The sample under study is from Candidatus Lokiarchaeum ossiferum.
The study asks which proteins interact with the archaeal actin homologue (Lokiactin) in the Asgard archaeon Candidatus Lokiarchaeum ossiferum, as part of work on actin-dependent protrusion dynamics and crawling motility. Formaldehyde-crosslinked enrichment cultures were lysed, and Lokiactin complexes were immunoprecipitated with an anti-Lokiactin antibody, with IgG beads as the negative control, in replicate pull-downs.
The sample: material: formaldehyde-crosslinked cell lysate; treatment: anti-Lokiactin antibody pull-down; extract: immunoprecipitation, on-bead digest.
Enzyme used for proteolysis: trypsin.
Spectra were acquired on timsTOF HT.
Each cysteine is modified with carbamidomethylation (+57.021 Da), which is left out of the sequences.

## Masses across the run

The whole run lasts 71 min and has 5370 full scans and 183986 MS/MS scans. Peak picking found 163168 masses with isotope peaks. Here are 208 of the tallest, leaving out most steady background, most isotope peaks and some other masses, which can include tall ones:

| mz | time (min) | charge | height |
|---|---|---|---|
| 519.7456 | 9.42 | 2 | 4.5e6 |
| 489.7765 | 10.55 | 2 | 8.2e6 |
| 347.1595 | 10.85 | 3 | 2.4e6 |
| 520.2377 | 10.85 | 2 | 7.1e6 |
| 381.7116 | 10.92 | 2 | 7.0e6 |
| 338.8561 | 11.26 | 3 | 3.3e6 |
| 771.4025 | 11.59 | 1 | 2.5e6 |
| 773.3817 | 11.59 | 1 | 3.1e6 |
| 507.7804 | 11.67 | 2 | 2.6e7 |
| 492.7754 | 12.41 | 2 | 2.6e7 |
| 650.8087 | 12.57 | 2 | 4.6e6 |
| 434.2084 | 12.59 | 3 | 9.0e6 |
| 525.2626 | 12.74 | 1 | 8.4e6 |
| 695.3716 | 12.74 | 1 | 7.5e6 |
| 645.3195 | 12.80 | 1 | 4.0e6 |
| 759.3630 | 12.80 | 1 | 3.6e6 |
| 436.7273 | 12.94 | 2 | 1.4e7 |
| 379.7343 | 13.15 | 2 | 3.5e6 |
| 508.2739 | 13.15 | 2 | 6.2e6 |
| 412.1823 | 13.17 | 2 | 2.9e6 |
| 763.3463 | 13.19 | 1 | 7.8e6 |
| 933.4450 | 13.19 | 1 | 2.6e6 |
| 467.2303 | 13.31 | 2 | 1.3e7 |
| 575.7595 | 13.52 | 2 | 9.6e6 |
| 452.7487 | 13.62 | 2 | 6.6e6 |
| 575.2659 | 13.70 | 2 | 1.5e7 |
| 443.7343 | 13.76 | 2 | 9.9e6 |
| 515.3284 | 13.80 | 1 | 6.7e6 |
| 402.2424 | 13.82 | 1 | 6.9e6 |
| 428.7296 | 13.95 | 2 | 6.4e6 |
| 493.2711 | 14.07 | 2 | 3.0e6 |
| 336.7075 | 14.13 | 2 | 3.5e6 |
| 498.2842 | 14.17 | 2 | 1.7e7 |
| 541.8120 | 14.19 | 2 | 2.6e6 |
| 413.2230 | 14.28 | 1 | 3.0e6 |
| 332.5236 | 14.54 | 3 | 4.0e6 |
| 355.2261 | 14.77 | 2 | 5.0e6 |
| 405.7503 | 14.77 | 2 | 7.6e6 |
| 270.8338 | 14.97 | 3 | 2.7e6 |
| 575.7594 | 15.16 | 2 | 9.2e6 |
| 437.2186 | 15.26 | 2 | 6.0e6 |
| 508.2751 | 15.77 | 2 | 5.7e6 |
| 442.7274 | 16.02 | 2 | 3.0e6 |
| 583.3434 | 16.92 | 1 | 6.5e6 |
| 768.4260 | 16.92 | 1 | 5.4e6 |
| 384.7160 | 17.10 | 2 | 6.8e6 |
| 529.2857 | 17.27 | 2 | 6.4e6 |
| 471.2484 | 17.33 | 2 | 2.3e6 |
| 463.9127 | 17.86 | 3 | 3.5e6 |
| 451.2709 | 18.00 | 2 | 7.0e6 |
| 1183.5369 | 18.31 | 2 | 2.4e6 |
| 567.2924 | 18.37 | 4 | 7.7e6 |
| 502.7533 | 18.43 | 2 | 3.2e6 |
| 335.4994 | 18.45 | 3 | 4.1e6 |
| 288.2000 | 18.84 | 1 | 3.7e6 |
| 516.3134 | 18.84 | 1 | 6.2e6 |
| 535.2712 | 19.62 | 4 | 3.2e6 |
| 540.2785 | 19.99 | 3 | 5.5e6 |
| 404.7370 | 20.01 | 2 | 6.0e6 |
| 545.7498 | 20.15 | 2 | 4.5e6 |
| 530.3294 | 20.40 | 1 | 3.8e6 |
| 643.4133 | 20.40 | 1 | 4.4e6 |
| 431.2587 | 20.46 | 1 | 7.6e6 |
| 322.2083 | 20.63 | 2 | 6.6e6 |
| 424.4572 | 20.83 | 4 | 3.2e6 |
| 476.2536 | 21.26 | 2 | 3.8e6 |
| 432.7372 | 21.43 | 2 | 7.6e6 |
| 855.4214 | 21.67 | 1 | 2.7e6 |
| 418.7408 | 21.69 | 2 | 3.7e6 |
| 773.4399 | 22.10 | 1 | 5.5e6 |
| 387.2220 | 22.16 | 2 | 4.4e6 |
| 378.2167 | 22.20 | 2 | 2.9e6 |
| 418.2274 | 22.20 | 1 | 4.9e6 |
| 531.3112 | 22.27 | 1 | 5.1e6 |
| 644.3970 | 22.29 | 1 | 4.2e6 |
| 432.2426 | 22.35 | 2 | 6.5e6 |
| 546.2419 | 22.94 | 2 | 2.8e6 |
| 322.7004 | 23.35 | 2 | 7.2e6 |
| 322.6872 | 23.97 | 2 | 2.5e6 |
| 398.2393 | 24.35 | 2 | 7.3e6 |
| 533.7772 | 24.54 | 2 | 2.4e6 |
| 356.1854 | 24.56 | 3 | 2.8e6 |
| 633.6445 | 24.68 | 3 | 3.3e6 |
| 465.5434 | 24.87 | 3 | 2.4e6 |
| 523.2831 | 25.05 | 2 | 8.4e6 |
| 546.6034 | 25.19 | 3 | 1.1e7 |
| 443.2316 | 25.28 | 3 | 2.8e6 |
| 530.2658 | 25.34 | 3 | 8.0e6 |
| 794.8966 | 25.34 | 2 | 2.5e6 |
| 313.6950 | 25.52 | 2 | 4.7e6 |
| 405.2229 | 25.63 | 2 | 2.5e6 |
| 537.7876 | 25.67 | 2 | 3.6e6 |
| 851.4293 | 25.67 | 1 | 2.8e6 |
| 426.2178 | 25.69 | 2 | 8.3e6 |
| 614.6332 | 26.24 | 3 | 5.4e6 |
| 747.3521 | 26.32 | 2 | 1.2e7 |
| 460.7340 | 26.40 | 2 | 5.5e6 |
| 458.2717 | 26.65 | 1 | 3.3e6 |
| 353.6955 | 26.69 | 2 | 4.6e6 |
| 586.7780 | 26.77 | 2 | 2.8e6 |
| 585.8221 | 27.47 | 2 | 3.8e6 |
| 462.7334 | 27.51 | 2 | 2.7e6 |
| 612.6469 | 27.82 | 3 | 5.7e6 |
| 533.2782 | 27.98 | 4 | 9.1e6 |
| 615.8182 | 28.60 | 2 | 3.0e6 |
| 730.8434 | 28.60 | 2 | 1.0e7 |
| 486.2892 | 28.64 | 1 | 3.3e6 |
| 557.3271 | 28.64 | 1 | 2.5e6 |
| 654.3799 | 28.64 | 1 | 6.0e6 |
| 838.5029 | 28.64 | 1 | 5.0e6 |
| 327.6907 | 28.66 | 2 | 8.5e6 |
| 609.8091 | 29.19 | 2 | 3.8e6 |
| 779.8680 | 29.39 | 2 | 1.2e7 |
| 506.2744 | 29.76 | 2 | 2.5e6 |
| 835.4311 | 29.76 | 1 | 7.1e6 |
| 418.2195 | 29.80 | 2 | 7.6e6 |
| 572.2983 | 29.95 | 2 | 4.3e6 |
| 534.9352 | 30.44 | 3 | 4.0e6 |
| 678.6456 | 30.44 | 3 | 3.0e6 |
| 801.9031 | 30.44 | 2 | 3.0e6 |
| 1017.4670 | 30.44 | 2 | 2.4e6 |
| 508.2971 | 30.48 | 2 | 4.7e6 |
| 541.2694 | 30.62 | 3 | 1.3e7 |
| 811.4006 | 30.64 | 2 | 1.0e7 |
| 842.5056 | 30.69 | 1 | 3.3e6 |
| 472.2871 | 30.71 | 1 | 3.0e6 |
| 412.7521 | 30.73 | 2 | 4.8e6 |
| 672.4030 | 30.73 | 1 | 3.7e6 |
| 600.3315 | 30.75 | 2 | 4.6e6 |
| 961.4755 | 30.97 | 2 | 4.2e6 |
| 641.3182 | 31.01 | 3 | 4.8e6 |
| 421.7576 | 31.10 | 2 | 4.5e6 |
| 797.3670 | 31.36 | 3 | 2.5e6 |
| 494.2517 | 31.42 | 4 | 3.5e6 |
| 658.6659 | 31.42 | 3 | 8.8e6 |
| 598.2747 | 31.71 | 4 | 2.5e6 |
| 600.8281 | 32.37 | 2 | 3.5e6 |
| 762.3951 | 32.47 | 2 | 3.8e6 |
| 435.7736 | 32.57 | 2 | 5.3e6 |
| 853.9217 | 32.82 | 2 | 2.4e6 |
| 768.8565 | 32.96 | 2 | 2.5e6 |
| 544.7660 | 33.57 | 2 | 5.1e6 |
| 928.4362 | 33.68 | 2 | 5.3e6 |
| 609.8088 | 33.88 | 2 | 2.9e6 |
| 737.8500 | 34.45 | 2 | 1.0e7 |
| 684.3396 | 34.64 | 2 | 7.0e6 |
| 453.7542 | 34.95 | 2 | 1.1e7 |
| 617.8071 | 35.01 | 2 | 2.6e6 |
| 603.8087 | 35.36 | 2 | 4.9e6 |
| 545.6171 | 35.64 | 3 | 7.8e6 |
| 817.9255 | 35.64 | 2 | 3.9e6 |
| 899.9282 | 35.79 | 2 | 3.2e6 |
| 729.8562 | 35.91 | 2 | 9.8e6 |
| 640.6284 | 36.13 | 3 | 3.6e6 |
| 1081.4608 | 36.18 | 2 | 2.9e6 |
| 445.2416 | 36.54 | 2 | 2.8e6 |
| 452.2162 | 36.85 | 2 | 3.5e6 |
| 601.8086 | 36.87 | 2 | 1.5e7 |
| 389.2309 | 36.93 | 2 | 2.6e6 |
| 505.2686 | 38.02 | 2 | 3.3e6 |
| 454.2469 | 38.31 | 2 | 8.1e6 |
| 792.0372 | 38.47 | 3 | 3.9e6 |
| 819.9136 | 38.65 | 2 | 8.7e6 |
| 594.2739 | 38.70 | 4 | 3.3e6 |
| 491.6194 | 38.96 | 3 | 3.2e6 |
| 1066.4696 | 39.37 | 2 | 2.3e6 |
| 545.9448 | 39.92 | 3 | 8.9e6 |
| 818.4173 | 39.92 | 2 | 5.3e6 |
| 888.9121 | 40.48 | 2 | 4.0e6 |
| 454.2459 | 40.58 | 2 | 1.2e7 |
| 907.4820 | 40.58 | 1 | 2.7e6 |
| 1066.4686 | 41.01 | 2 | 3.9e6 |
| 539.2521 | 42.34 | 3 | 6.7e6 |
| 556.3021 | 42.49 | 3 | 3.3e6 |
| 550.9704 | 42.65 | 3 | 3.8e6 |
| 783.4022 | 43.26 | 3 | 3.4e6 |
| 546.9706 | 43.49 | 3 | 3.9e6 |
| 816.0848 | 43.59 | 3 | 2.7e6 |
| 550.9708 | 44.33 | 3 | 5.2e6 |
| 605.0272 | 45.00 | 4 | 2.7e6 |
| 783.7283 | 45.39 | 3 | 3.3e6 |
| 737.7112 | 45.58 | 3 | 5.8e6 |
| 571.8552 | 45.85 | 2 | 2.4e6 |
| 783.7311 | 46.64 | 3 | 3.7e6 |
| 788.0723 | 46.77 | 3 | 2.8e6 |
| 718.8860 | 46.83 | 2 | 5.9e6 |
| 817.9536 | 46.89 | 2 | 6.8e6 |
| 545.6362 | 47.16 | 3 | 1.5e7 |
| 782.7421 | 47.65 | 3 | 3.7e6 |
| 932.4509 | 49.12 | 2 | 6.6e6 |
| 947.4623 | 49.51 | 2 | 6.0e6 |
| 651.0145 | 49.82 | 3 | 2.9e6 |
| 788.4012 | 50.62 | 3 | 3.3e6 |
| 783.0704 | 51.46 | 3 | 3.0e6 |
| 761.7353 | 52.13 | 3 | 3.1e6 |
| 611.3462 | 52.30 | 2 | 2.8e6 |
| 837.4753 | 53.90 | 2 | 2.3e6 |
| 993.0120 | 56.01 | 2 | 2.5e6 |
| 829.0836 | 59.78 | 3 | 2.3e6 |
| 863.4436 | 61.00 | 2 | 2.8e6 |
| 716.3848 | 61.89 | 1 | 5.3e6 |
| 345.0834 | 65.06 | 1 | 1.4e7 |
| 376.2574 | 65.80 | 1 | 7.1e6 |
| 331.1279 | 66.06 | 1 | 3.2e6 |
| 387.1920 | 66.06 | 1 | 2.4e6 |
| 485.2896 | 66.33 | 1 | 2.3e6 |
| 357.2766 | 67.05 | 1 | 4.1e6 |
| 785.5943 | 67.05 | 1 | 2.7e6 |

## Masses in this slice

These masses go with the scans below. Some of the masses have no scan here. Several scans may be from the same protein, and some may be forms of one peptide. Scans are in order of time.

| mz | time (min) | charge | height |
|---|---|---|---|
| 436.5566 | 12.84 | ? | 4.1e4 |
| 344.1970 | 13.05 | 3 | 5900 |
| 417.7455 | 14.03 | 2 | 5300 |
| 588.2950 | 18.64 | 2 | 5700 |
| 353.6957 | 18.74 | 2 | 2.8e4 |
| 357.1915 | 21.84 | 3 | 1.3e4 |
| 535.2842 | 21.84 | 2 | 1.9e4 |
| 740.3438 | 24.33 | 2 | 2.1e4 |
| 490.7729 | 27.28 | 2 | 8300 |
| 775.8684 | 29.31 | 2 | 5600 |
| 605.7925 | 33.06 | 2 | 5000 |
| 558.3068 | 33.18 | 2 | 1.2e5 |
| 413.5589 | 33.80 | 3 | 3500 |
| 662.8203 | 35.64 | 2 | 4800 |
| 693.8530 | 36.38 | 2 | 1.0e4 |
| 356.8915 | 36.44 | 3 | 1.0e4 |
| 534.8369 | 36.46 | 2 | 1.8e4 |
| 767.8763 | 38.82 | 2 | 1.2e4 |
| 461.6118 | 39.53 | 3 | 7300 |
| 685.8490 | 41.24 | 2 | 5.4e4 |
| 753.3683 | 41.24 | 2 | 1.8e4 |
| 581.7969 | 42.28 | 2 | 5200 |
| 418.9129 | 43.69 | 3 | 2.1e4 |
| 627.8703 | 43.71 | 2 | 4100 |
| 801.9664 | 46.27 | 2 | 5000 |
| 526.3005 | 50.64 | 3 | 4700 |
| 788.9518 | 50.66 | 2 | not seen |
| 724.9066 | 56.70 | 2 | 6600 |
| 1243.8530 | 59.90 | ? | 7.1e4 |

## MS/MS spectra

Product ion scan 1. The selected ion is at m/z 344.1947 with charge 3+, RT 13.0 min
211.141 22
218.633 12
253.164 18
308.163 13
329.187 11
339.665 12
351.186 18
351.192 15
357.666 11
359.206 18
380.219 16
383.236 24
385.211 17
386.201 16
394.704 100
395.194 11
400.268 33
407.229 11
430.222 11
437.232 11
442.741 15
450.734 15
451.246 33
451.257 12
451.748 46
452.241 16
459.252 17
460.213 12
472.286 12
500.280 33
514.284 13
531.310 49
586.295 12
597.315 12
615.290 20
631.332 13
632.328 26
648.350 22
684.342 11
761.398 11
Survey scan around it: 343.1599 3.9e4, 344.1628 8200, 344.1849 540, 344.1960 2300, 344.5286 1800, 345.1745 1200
Top hit: LRETMRPK
Confidence: toss-up
Protein: 50S ribosomal protein L3 (NEF87_002719, A0ABY6HSF2), if the peptide is right
Matched peaks: 531.310 = y(4), 500.280 = b(4), 400.268 = y(3), 383.236 = y(3)-NH3, 253.164 = b(2)-NH3, 459.252 = y(7) 2+, 385.211 = b(6)-H2O 2+, 442.741 = b(7) 2+, 450.734 = y(7)-NH3 2+, 514.284 = y(4)-NH3, 308.163 = y(5)-NH3 2+, 631.332 = b(5), 472.286 = a(4), 761.398 = y(6)

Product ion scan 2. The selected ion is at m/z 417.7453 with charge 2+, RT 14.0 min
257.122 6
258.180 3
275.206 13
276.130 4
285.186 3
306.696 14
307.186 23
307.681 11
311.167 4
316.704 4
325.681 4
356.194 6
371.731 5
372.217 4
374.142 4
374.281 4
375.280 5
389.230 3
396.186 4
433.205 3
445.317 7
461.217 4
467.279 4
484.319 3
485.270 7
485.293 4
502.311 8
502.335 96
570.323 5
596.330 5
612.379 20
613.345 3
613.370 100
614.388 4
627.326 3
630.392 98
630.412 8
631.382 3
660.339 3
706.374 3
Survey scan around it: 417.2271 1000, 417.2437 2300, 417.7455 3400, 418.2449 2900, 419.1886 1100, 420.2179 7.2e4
Top hit: GFQGAVKK
Confidence: near certain
Protein: 50S ribosomal protein L3 (NEF87_002719, A0ABY6HSF2)
Matched peaks: 613.370 = y(6)-NH3, 630.392 = y(6), 502.335 = y(5), 307.186 = y(6)-NH3 2+, 275.206 = y(2), 445.317 = y(4), 356.194 = int QGAV, 257.122 = int QGA, 461.217 = b(5), 374.281 = y(3), 258.180 = y(2)-NH3, 389.230 = y(7) 2+

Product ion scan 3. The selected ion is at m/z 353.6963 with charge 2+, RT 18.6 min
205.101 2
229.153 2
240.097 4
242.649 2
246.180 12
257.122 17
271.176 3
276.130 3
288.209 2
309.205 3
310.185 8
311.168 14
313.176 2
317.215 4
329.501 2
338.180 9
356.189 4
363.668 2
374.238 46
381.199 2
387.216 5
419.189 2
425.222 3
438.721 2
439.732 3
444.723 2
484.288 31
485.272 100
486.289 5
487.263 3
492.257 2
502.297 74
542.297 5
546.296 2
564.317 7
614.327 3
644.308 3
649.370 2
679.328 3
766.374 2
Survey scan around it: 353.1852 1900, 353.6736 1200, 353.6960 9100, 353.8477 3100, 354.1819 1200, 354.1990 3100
Compared with scan 2, the neutral mass is about 128.10 Da lighter. Shifted by that mass: that scan's y(3) to 246.180 (y(2) here), y(4) to 317.215 (y(3) here), y(5) to 374.238 (y(4) here), y(6) to 502.297 (y(5) here).
Top hit: GFQGAVK
Confidence: very likely
Protein: 50S ribosomal protein L3 (NEF87_002719, A0ABY6HSF2)
Matched peaks: 485.272 = y(5)-NH3, 502.297 = y(5), 374.238 = y(4), 257.122 = int QGA, 246.180 = y(2), 356.189 = int QGAV, 317.215 = y(3), 205.101 = b(2), 229.153 = y(2)-NH3, 649.370 = y(6)

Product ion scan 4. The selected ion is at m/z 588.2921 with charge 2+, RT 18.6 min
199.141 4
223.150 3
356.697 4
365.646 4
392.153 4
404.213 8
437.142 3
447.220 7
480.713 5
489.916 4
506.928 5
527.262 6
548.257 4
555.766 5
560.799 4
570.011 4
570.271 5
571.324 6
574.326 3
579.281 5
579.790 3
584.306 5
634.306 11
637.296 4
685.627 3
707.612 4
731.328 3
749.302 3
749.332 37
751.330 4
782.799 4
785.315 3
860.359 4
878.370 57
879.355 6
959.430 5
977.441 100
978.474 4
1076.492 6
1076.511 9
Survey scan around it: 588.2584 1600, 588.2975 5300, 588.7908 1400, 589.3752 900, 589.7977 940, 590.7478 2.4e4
Top hit: VVVEDTEEQK
Confidence: near certain
Protein: 30S ribosomal protein S7 (NEF87_001569, A0ABY6HS41)
Matched peaks: 977.441 = y(8), 878.370 = y(7), 749.332 = y(6), 634.306 = y(5), 1076.511 = y(9), 404.213 = y(3), 480.713 = y(8)-NH3 2+, 959.430 = y(8)-H2O, 860.359 = y(7)-H2O, 199.141 = b(2)

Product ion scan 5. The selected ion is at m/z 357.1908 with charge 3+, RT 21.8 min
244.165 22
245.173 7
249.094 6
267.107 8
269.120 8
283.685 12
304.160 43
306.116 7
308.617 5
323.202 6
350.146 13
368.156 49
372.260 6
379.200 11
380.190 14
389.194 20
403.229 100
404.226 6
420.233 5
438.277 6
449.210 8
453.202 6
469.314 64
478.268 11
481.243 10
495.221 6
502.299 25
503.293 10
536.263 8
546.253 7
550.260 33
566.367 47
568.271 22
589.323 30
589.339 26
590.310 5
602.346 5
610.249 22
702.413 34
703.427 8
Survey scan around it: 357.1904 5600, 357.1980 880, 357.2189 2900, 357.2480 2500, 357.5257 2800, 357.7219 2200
Top hit: TEHISVVER
Confidence: near certain
Protein: 30S ribosomal protein S7 (NEF87_001569, A0ABY6HS41)
Matched peaks: 403.229 = y(3), 368.156 = b(3), 304.160 = y(2), 702.413 = y(6), 550.260 = b(5)-H2O, 589.323 = y(5), 502.299 = y(4), 568.271 = b(5), 380.190 = int EHI, 350.146 = b(3)-H2O, 481.243 = b(4), 267.107 = int EH, 420.233 = y(7) 2+

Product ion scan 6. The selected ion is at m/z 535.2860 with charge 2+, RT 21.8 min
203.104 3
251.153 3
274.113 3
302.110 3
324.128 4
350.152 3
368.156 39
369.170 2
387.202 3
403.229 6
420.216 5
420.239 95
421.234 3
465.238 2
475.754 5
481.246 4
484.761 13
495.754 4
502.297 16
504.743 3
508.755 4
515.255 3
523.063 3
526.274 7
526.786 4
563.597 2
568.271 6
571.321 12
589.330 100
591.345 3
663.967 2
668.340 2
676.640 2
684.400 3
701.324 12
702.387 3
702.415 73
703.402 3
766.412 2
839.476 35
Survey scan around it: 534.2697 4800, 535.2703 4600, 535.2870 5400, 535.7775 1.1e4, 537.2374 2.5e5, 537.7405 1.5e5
Same neutral mass as scan 5, at another charge and at about the same time. Recurring here: scan 5's b(3), b(5), y(3), y(4), y(5), y(6) and y(7) 2+.
Top hit: TEHISVVER
Confidence: near certain
Protein: 30S ribosomal protein S7 (NEF87_001569, A0ABY6HS41)
Matched peaks: 589.330 = y(5), 420.239 = y(7) 2+, 702.415 = y(6), 368.156 = b(3), 839.476 = y(7), 502.297 = y(4), 484.761 = y(8) 2+, 571.321 = y(5)-H2O, 526.274 = p-H2O 2+, 568.271 = b(5), 403.229 = y(3), 475.754 = y(8)-H2O 2+, 203.104 = a(2), 684.400 = y(6)-H2O, 766.412 = b(7)

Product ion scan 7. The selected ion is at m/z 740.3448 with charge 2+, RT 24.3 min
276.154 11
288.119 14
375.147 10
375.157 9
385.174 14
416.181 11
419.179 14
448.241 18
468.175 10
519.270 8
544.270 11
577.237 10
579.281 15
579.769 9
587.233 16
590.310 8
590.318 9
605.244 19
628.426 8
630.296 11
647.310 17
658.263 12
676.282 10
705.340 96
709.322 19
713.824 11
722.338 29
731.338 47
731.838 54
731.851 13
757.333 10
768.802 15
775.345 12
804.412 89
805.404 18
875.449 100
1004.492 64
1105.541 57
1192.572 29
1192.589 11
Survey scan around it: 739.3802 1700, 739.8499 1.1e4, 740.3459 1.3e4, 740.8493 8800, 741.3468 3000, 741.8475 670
Top hit: GETSTEAVDAATAEK
Confidence: likely
Matched peaks: 875.449 = y(9), 705.340 = y(7), 804.412 = y(8), 1004.492 = y(10), 1105.541 = y(11), 731.838 = p-NH3 2+, 731.338 = p-H2O 2+, 1192.572 = y(12), 605.244 = b(6), 448.241 = y(4), 647.310 = y(13) 2+, 587.233 = b(6)-H2O, 288.119 = b(3), 419.179 = int ETST, 775.345 = b(8), 658.263 = b(7)-H2O, 276.154 = y(2), 544.270 = y(11)-H2O 2+, 375.147 = b(4), 757.333 = b(8)-H2O, 676.282 = b(7), 590.318 = y(6), 519.270 = y(5)

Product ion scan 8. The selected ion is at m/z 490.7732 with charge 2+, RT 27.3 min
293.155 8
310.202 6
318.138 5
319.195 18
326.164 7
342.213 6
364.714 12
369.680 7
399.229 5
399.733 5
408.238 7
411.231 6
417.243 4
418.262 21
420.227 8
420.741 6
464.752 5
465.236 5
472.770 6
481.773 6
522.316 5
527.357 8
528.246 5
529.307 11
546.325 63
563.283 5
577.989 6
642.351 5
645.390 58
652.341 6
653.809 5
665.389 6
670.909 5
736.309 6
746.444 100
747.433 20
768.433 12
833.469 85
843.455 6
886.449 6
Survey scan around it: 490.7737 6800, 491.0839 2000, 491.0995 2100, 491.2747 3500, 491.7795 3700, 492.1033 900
Top hit: FSTVQVTAK
Confidence: near certain
Protein: Aspartate--tRNA(Asp/Asn) ligase (aspS, A0ABY6HXL3)
Matched peaks: 746.444 = y(7), 833.469 = y(8), 546.325 = y(5), 645.390 = y(6), 418.262 = y(4), 319.195 = y(3), 364.714 = y(7)-H2O 2+, 529.307 = y(5)-NH3, 408.238 = y(8)-H2O 2+, 481.773 = p-H2O 2+, 563.283 = b(5), 417.243 = y(8) 2+

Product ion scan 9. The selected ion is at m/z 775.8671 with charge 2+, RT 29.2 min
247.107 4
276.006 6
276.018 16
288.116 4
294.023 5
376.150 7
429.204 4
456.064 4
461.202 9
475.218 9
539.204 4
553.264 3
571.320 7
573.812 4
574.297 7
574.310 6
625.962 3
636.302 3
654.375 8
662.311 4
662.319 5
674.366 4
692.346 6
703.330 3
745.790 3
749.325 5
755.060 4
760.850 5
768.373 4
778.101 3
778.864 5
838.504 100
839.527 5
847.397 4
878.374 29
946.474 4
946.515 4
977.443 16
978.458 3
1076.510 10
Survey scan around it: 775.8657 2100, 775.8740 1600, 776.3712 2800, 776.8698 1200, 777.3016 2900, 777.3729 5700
Relative to scan 4, the neutral mass is about 375.15 Da heavier. Recurring here: scan 4's y(6), y(7), y(8) and y(9). Moved by the same mass: scan 4's b(2) to 574.297 (b(5) here).
Top hit: IDM(ox)VVVEDTEEQK
Confidence: very likely
Protein: 30S ribosomal protein S7 (NEF87_001569, A0ABY6HS41)
Matched peaks: 878.374 = y(7), 977.443 = y(8), 1076.510 = y(9), 475.218 = b(4), 376.150 = b(3), 574.297 = b(5), 749.325 = y(6)

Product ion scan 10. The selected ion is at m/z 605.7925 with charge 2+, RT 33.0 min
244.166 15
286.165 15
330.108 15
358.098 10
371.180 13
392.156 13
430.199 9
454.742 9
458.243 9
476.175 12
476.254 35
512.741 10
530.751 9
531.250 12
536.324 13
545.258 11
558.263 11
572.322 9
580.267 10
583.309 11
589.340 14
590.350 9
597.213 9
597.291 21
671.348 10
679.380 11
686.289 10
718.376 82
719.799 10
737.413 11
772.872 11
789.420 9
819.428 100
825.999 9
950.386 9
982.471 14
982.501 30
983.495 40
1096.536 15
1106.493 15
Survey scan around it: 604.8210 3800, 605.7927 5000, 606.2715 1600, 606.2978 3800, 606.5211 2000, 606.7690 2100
Top hit: NNYTEIMTPK
Confidence: near certain
Protein: Aspartate--tRNA(Asp/Asn) ligase (aspS, A0ABY6HXL3)
Matched peaks: 819.428 = y(7), 718.376 = y(6), 476.254 = y(4), 982.501 = y(8), 1096.536 = y(9), 244.166 = y(2), 286.165 = y(5)-H2O 2+, 589.340 = y(5), 392.156 = b(3), 476.175 = b(4)-NH3, 458.243 = y(4)-H2O, 950.386 = b(8)-NH3

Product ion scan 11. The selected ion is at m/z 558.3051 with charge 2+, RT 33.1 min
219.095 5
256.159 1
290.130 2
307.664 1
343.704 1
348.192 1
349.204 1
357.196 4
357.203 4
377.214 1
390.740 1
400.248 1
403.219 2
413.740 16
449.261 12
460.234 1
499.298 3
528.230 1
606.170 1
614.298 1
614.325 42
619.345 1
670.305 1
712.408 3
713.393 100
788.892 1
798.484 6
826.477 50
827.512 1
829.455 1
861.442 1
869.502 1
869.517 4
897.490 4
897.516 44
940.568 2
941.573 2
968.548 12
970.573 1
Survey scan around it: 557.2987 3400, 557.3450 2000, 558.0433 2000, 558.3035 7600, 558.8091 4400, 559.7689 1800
Top hit: RVTAADVIAAE
Confidence: near certain
Protein: Transcription factor CBF/NF-Y/archaeal histone domain-containing protein (NEF87_001932, A0ABY6HQ75)
Matched peaks: 713.393 = b(7), 826.477 = b(8), 897.516 = b(9), 614.325 = b(6), 413.740 = b(8) 2+, 449.261 = b(9) 2+, 968.548 = b(10), 798.484 = a(8), 219.095 = y(2), 869.517 = a(9), 357.203 = b(7) 2+, 499.298 = b(5), 290.130 = y(3), 403.219 = y(4), 348.192 = b(7)-H2O 2+, 307.664 = b(6) 2+

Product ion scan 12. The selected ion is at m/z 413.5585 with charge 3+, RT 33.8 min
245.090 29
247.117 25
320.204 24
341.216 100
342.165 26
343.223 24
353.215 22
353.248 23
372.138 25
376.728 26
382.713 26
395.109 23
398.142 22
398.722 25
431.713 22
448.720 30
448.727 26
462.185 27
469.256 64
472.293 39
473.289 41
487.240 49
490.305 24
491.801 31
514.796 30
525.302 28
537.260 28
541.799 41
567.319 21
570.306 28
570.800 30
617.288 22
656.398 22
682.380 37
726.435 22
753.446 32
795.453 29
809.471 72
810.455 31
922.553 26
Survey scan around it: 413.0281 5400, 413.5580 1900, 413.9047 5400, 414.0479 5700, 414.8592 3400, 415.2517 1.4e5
Top hit: VGCIGPWKPPK
Confidence: near certain
Protein: 50S ribosomal protein L3 (NEF87_002719, A0ABY6HSF2)
Matched peaks: 341.216 = y(3), 809.471 = y(7), 469.256 = int GPWK, 487.240 = b(5), 541.799 = y(9) 2+, 570.306 = y(10) 2+, 922.553 = y(8), 376.728 = y(6) 2+

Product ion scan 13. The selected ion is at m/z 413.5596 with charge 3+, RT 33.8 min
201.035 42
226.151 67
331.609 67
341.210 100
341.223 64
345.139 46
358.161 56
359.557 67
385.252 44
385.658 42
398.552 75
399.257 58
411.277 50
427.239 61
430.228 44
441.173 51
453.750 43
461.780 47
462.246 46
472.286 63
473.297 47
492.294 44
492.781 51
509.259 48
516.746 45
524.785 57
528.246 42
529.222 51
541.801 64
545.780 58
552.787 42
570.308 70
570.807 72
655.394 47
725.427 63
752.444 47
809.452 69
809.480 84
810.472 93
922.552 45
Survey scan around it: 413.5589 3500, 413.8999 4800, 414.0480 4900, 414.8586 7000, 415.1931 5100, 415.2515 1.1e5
Same precursor as scan 12 and at about the same time. Recurring here: that scan's y(3), y(7), y(8), y(9) 2+ and y(10) 2+.
Top hit: VGCIGPWKPPK
Confidence: near certain
Protein: 50S ribosomal protein L3 (NEF87_002719, A0ABY6HSF2)
Matched peaks: 809.480 = y(7), 570.807 = y(10) 2+ isotope, 570.308 = y(10) 2+, 541.801 = y(9) 2+, 341.223 = y(3), 461.780 = y(8) 2+, 655.394 = y(5), 752.444 = y(6), 922.552 = y(8)

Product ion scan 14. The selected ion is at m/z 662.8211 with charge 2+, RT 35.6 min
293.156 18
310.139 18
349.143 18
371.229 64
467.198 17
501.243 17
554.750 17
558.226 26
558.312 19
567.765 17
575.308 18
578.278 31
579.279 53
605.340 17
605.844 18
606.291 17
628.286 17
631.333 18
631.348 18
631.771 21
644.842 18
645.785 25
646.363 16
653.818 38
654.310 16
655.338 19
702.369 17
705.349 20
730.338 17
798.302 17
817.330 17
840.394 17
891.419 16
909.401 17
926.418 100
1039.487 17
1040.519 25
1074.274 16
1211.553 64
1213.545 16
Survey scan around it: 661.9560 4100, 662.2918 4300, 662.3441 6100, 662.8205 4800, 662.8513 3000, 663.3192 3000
Top hit: IGDLSNFTTNDK
Confidence: very likely
Protein: Uncharacterized protein (NEF87_003893, A0ABY6HVQ4)
Matched peaks: 926.418 = y(8), 1211.553 = y(11), 653.818 = p-H2O 2+, 578.278 = y(5), 730.338 = b(7)-NH3, 909.401 = y(8)-NH3, 606.291 = y(11) 2+, 1039.487 = y(9), 654.310 = p-NH3 2+

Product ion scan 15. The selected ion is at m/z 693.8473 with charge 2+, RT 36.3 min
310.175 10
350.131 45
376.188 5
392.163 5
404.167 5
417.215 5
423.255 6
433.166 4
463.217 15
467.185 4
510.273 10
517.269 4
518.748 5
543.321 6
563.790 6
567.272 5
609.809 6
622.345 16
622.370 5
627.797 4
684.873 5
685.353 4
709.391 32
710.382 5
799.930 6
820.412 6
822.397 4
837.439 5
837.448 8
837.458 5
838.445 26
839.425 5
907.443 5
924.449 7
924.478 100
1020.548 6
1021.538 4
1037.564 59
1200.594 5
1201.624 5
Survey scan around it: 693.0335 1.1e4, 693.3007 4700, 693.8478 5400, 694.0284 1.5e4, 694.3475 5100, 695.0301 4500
Top hit: DAYLSQSAQLYK
Confidence: near certain
Protein: Aspartate--tRNA(Asp/Asn) ligase (aspS, A0ABY6HXL3)
Matched peaks: 924.478 = y(8), 1037.564 = y(9), 350.131 = b(3), 709.391 = y(6), 622.345 = y(5), 463.217 = b(4), 310.175 = y(2), 510.273 = y(9)-H2O 2+, 837.448 = y(7), 820.412 = y(7)-NH3, 423.255 = y(3), 1020.548 = y(9)-NH3, 907.443 = y(8)-NH3

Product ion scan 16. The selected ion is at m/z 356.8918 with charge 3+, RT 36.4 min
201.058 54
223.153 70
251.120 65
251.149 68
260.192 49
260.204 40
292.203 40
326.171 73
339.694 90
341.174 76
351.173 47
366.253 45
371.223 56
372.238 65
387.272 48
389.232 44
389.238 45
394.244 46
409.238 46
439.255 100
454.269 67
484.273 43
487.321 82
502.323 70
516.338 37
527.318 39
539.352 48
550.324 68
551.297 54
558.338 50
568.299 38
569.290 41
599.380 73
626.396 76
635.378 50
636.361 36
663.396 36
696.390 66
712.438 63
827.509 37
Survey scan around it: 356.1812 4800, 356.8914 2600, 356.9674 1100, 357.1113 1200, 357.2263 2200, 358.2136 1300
Top hit: IKPDIIEIK
Confidence: very likely
Protein: 50S ribosomal protein L3 (NEF87_002719, A0ABY6HSF2)
Matched peaks: 439.255 = int PDII, 326.171 = int PDI, 502.323 = y(4), 550.324 = b(5)-NH3, 454.269 = b(4), 712.438 = y(6)-H2O, 371.223 = y(3)-H2O, 260.192 = y(2), 389.238 = y(3), 568.299 = int PDIIE, 663.396 = b(6)-NH3

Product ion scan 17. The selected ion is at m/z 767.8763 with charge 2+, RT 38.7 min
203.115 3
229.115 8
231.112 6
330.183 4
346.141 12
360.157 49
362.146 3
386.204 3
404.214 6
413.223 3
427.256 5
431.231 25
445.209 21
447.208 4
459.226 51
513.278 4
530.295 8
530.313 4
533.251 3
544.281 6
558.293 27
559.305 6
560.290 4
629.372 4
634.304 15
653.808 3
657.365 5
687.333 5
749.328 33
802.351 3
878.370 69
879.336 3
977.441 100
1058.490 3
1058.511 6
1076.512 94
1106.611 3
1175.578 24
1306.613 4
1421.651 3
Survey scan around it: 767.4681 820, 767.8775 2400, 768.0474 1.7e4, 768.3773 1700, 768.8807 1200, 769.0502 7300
Compared with scan 9, the neutral mass is about 15.98 Da lighter. Shared peaks include scan 9's y(6), y(7), y(8) and y(9). Shifted by that mass: scan 9's b(4) to 459.226.
Top hit: IDMVVVEDTEEQK
Confidence: near certain
Protein: 30S ribosomal protein S7 (NEF87_001569, A0ABY6HS41)
Matched peaks: 977.441 = y(8), 1076.512 = y(9), 878.370 = y(7), 459.226 = b(4), 360.157 = b(3), 749.328 = y(6), 558.293 = b(5), 431.231 = a(4), 1175.578 = y(10), 445.209 = int DMVV, 634.304 = y(5), 346.141 = int DMV, 229.115 = b(2), 404.214 = y(3), 427.256 = int VVVE, 657.365 = b(6), 629.372 = a(6), 330.183 = int MVV, 1306.613 = y(11), 533.251 = y(4), 653.808 = y(11) 2+, 1058.490 = y(9)-H2O, 386.204 = y(3)-H2O, 1421.651 = y(12)

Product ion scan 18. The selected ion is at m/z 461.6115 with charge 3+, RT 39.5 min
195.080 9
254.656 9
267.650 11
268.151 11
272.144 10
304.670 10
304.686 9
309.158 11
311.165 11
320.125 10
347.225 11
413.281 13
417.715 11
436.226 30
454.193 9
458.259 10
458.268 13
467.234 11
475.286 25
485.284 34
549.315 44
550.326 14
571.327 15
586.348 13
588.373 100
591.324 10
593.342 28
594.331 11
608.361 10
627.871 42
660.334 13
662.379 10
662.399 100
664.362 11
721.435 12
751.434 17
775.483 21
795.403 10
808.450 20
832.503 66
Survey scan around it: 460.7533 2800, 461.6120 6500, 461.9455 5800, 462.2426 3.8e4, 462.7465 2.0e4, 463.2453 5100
Top hit: KLATHGILLFNR
Confidence: near certain
Protein: 30S ribosomal protein S7 (NEF87_001569, A0ABY6HS41)
Matched peaks: 662.399 = y(5), 832.503 = y(7), 549.315 = y(4), 627.871 = y(11) 2+, 485.284 = y(8) 2+, 436.226 = y(3), 775.483 = y(6), 571.327 = y(10) 2+, 721.435 = b(7), 591.324 = b(6)-NH3

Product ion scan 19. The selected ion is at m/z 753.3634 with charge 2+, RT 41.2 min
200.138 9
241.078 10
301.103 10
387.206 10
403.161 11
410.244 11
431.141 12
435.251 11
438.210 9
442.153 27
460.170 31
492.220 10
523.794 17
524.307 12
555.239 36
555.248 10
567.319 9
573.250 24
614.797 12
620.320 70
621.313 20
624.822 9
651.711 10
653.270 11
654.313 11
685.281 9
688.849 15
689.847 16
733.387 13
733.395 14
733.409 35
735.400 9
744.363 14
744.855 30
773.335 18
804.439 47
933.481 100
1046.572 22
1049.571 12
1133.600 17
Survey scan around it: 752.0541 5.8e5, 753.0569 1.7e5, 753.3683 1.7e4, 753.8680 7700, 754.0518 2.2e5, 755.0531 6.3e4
Top hit: (ac)-SENSLEALGEMRK
Confidence: near certain
Protein: Aspartate--tRNA(Asp/Asn) ligase (aspS, A0ABY6HXL3)
Matched peaks: 933.481 = y(8), 620.320 = y(5), 804.439 = y(7), 555.239 = b(5)-H2O, 733.409 = y(6), 460.170 = b(4), 744.855 = p-NH3 2+, 442.153 = b(4)-H2O, 573.250 = b(5), 1046.572 = y(9), 773.335 = b(7), 523.794 = y(9) 2+, 1133.600 = y(10), 688.849 = y(12) 2+, 744.363 = p-H2O 2+, 241.078 = b(2)-H2O, 685.281 = b(6)-NH3

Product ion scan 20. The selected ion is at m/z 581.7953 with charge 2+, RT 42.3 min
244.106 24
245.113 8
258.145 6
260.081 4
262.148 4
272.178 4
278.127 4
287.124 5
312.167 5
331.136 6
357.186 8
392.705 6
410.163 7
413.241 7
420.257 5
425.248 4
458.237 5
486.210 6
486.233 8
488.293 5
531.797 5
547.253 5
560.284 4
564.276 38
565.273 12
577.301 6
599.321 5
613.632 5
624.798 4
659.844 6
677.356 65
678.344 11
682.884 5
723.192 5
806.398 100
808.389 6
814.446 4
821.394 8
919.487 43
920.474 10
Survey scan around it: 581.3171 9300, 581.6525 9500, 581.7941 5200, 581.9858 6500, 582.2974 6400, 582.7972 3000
Top hit: GWLELSSGGTR
Confidence: very likely
Protein: Aspartate--tRNA(Asp/Asn) ligase (aspS, A0ABY6HXL3)
Matched peaks: 806.398 = y(8), 677.356 = y(7), 919.487 = y(9), 564.276 = y(6), 244.106 = b(2), 486.233 = b(4), 357.186 = b(3), 458.237 = a(4), 547.253 = y(6)-NH3, 599.321 = b(5)

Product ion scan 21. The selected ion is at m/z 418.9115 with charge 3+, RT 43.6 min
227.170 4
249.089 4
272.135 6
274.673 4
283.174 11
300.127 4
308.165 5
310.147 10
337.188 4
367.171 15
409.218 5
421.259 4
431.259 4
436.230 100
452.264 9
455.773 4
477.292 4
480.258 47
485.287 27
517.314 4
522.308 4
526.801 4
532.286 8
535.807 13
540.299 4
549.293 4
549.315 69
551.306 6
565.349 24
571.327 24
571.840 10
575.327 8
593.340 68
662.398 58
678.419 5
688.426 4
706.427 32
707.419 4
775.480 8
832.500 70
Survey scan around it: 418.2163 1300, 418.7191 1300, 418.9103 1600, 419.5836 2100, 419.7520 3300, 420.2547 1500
Compared with scan 18, the neutral mass is about 128.10 Da lighter. Recurring here: scan 18's y(3), y(4), y(5), y(6), y(7), y(8) 2+ and y(10) 2+. Shifted by that mass: scan 18's b(7) to 593.340 (b(6) here).
Top hit: LATHGILLFNR
Confidence: near certain
Protein: 30S ribosomal protein S7 (NEF87_001569, A0ABY6HS41)
Matched peaks: 436.230 = y(3), 832.500 = y(7), 549.315 = y(4), 593.340 = b(6), 662.398 = y(5), 480.258 = b(5), 706.427 = b(7), 485.287 = y(8) 2+, 571.327 = y(10) 2+, 565.349 = a(6), 367.171 = int ATHG, 535.807 = y(9) 2+, 452.264 = a(5), 532.286 = y(4)-NH3, 775.480 = y(6), 575.327 = b(6)-H2O, 272.135 = y(2)-NH3, 409.218 = int THGI, 526.801 = y(9)-H2O 2+

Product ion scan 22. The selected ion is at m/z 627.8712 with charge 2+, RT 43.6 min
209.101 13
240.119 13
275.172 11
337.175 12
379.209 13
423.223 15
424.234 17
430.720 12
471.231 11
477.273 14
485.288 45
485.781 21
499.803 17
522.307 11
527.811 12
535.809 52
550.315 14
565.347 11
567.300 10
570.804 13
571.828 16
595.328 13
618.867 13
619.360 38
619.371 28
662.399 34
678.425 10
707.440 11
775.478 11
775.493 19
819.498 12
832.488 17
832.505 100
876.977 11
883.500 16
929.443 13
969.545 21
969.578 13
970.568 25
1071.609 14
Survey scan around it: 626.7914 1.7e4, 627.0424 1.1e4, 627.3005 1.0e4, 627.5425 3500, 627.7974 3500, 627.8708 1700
Same neutral mass as scan 21, at another charge and at about the same time. The peaks in common include that scan's y(5), y(6), y(7), y(8) 2+ and y(9) 2+.
Top hit: LATHGILLFNR
Confidence: near certain
Protein: 30S ribosomal protein S7 (NEF87_001569, A0ABY6HS41)
Matched peaks: 832.505 = y(7), 535.809 = y(9) 2+, 485.288 = y(8) 2+, 619.360 = p-NH3 2+, 662.399 = y(5), 618.867 = p-H2O 2+, 969.578 = y(8), 819.498 = b(8), 775.478 = y(6)

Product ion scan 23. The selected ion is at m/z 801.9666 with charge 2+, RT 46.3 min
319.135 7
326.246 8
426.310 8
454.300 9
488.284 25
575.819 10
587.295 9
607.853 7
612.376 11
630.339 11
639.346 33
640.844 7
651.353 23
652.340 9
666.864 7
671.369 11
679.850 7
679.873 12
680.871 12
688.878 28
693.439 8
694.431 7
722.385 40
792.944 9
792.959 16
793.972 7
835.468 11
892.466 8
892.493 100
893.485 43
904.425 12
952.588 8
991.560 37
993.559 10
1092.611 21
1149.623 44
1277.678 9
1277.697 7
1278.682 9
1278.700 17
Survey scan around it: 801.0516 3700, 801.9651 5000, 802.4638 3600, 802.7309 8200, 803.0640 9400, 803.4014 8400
Top hit: LIVQGTVGLAYNNIK
Confidence: near certain
Protein: 30S ribosomal protein S7 (NEF87_001569, A0ABY6HS41)
Matched peaks: 892.493 = y(8), 1149.623 = y(11), 722.385 = y(6), 991.560 = y(9), 639.346 = y(12) 2+, 688.878 = y(13) 2+, 488.284 = y(4), 651.353 = y(5), 1092.611 = y(10), 792.959 = p-H2O 2+, 679.873 = y(13)-H2O 2+, 630.339 = y(12)-H2O 2+, 612.376 = b(6), 835.468 = y(7), 454.300 = b(4), 1278.682 = y(12) isotope, 1277.678 = y(12), 693.439 = b(7)-H2O, 326.246 = b(3), 952.588 = b(10), 426.310 = a(4)

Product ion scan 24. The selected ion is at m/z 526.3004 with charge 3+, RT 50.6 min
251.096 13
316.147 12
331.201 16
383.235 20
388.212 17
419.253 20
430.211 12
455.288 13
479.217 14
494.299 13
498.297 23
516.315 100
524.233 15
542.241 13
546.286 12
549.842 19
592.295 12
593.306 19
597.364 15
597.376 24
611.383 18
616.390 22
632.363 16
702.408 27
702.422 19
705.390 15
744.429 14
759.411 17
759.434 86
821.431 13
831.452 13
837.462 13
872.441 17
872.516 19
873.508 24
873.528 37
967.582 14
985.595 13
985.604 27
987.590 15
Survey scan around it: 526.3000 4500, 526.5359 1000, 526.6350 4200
Top hit: SDYLLLLGSVPGSKK
Confidence: near certain
Protein: 50S ribosomal protein L3 (NEF87_002719, A0ABY6HSF2)
Matched peaks: 516.315 = y(5), 759.434 = y(8), 985.604 = y(10), 702.408 = y(7), 597.376 = y(6)-H2O, 498.297 = y(5)-H2O, 419.253 = y(4), 549.842 = y(11) 2+, 872.516 = y(9), 705.390 = b(6), 967.582 = y(10)-H2O, 479.217 = b(4), 592.295 = b(5)

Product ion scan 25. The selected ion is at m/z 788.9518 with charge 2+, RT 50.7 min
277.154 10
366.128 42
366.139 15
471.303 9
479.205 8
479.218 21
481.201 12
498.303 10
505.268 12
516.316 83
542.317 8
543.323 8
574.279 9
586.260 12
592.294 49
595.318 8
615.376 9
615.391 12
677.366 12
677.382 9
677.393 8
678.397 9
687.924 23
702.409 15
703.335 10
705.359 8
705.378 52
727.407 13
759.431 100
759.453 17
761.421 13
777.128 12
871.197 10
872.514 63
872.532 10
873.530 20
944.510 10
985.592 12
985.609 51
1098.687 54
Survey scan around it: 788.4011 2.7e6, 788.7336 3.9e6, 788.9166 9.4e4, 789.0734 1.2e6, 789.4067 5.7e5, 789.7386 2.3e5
Same neutral mass as scan 24, in a different charge state and at about the same time. Recurring here: that scan's b(4), b(5), b(6), y(5), y(7), y(8), y(9) and y(10).
Top hit: SDYLLLLGSVPGSKK
Confidence: near certain
Protein: 50S ribosomal protein L3 (NEF87_002719, A0ABY6HSF2)
Matched peaks: 759.431 = y(8), 516.316 = y(5), 872.514 = y(9), 1098.687 = y(11), 705.378 = b(6), 985.609 = y(10), 592.294 = b(5), 366.128 = b(3), 687.924 = y(13) 2+, 479.218 = b(4), 702.409 = y(7), 944.510 = b(9)-H2O, 498.303 = y(5)-H2O, 277.154 = int YL, 615.376 = y(6), 677.382 = a(6), 574.279 = b(5)-H2O

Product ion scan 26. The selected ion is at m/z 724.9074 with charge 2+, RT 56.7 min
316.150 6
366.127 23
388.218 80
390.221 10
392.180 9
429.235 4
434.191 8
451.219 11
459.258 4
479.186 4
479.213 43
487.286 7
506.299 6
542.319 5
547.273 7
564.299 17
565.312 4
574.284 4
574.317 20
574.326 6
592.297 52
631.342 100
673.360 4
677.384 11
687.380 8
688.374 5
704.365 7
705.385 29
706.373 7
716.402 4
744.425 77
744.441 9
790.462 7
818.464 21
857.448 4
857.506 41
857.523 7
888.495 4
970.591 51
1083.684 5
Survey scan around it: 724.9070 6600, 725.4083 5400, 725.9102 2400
Against scan 24, the neutral mass is about 128.08 Da lighter. Recurring here: scan 24's b(4), b(5) and b(6). Moved by the same mass: that scan's y(7) to 574.317 (y(6) here), y(8) to 631.342 (y(7) here), y(9) to 744.425 (y(8) here), y(10) to 857.506 (y(9) here).
Top hit: SDYLLLLGSVPGSK
Confidence: near certain
Protein: 50S ribosomal protein L3 (NEF87_002719, A0ABY6HSF2)
Matched peaks: 631.342 = y(7), 388.218 = y(4), 744.425 = y(8), 592.297 = b(5), 970.591 = y(10), 479.213 = b(4), 857.506 = y(9), 705.385 = b(6), 366.127 = b(3), 818.464 = b(7), 574.317 = y(6), 564.299 = a(5), 451.219 = a(4), 677.384 = a(6), 392.180 = int DYL, 487.286 = y(5), 1083.684 = y(11), 574.284 = b(5)-H2O

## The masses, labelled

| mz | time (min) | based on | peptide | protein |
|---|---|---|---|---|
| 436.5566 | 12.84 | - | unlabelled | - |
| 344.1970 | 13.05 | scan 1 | LRETMRPK (uncertain) | 50S ribosomal protein L3 (A0ABY6HSF2), if the peptide is right |
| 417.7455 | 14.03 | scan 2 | GFQGAVKK | 50S ribosomal protein L3 (A0ABY6HSF2) |
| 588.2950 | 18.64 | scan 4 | VVVEDTEEQK | 30S ribosomal protein S7 (A0ABY6HS41) |
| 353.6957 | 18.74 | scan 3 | GFQGAVK | 50S ribosomal protein L3 (A0ABY6HSF2) |
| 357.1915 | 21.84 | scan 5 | TEHISVVER | 30S ribosomal protein S7 (A0ABY6HS41) |
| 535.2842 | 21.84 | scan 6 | TEHISVVER | 30S ribosomal protein S7 (A0ABY6HS41) |
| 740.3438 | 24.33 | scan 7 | GETSTEAVDAATAEK (uncertain) | - |
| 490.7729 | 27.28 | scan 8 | FSTVQVTAK | aspS |
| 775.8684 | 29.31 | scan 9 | IDM(ox)VVVEDTEEQK | 30S ribosomal protein S7 (A0ABY6HS41) |
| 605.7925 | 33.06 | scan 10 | NNYTEIMTPK | aspS |
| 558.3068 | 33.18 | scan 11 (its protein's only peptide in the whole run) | RVTAADVIAAE | Transcription factor CBF/NF-Y/archaeal histone domain-containing protein (A0ABY6HQ75) (rests on one peptide) |
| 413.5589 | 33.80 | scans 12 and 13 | VGCIGPWKPPK | 50S ribosomal protein L3 (A0ABY6HSF2) |
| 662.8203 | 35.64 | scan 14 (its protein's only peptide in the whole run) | IGDLSNFTTNDK | Uncharacterized protein (A0ABY6HVQ4) (rests on one peptide) |
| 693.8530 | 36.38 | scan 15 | DAYLSQSAQLYK | aspS |
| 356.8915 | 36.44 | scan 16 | IKPDIIEIK | 50S ribosomal protein L3 (A0ABY6HSF2) |
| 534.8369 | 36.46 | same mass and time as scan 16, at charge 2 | IKPDIIEIK | 50S ribosomal protein L3 (A0ABY6HSF2) |
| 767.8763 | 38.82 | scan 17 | IDMVVVEDTEEQK | 30S ribosomal protein S7 (A0ABY6HS41) |
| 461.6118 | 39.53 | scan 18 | KLATHGILLFNR | 30S ribosomal protein S7 (A0ABY6HS41) |
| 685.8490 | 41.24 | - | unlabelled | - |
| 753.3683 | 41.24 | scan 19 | (ac)-SENSLEALGEMRK | aspS |
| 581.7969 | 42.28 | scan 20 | GWLELSSGGTR | aspS |
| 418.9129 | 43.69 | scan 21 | LATHGILLFNR | 30S ribosomal protein S7 (A0ABY6HS41) |
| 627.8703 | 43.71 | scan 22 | LATHGILLFNR | 30S ribosomal protein S7 (A0ABY6HS41) |
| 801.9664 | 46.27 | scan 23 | LIVQGTVGLAYNNIK | 30S ribosomal protein S7 (A0ABY6HS41) |
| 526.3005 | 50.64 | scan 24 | SDYLLLLGSVPGSKK | 50S ribosomal protein L3 (A0ABY6HSF2) |
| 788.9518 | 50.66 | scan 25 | SDYLLLLGSVPGSKK | 50S ribosomal protein L3 (A0ABY6HSF2) |
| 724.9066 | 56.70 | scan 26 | SDYLLLLGSVPGSK | 50S ribosomal protein L3 (A0ABY6HSF2) |
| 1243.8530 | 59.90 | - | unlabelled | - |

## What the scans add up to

- Scans 2, 3, 12, 13, 16, 24, 25 and 26: 6 peptides of 50S ribosomal protein L3 (NEF87_002719, A0ABY6HSF2). These scans cover residues 171-179, 222-229, 246-256 and 303-317 of its 350 residues. Scan 1 may belong here too.
- Scans 4, 5, 6, 9, 17, 18, 21, 22 and 23: 6 peptides of 30S ribosomal protein S7 (NEF87_001569, A0ABY6HS41). These scans cover residues 30-42, 45-56, 95-103 and 197-211 of its 248 residues.
- Scans 8, 10, 15, 19 and 20: 5 peptides of Aspartate--tRNA(Asp/Asn) ligase (aspS, A0ABY6HXL3). These scans cover residues 2-14, 54-62, 165-174, 195-206 and 365-375 of its 445 residues.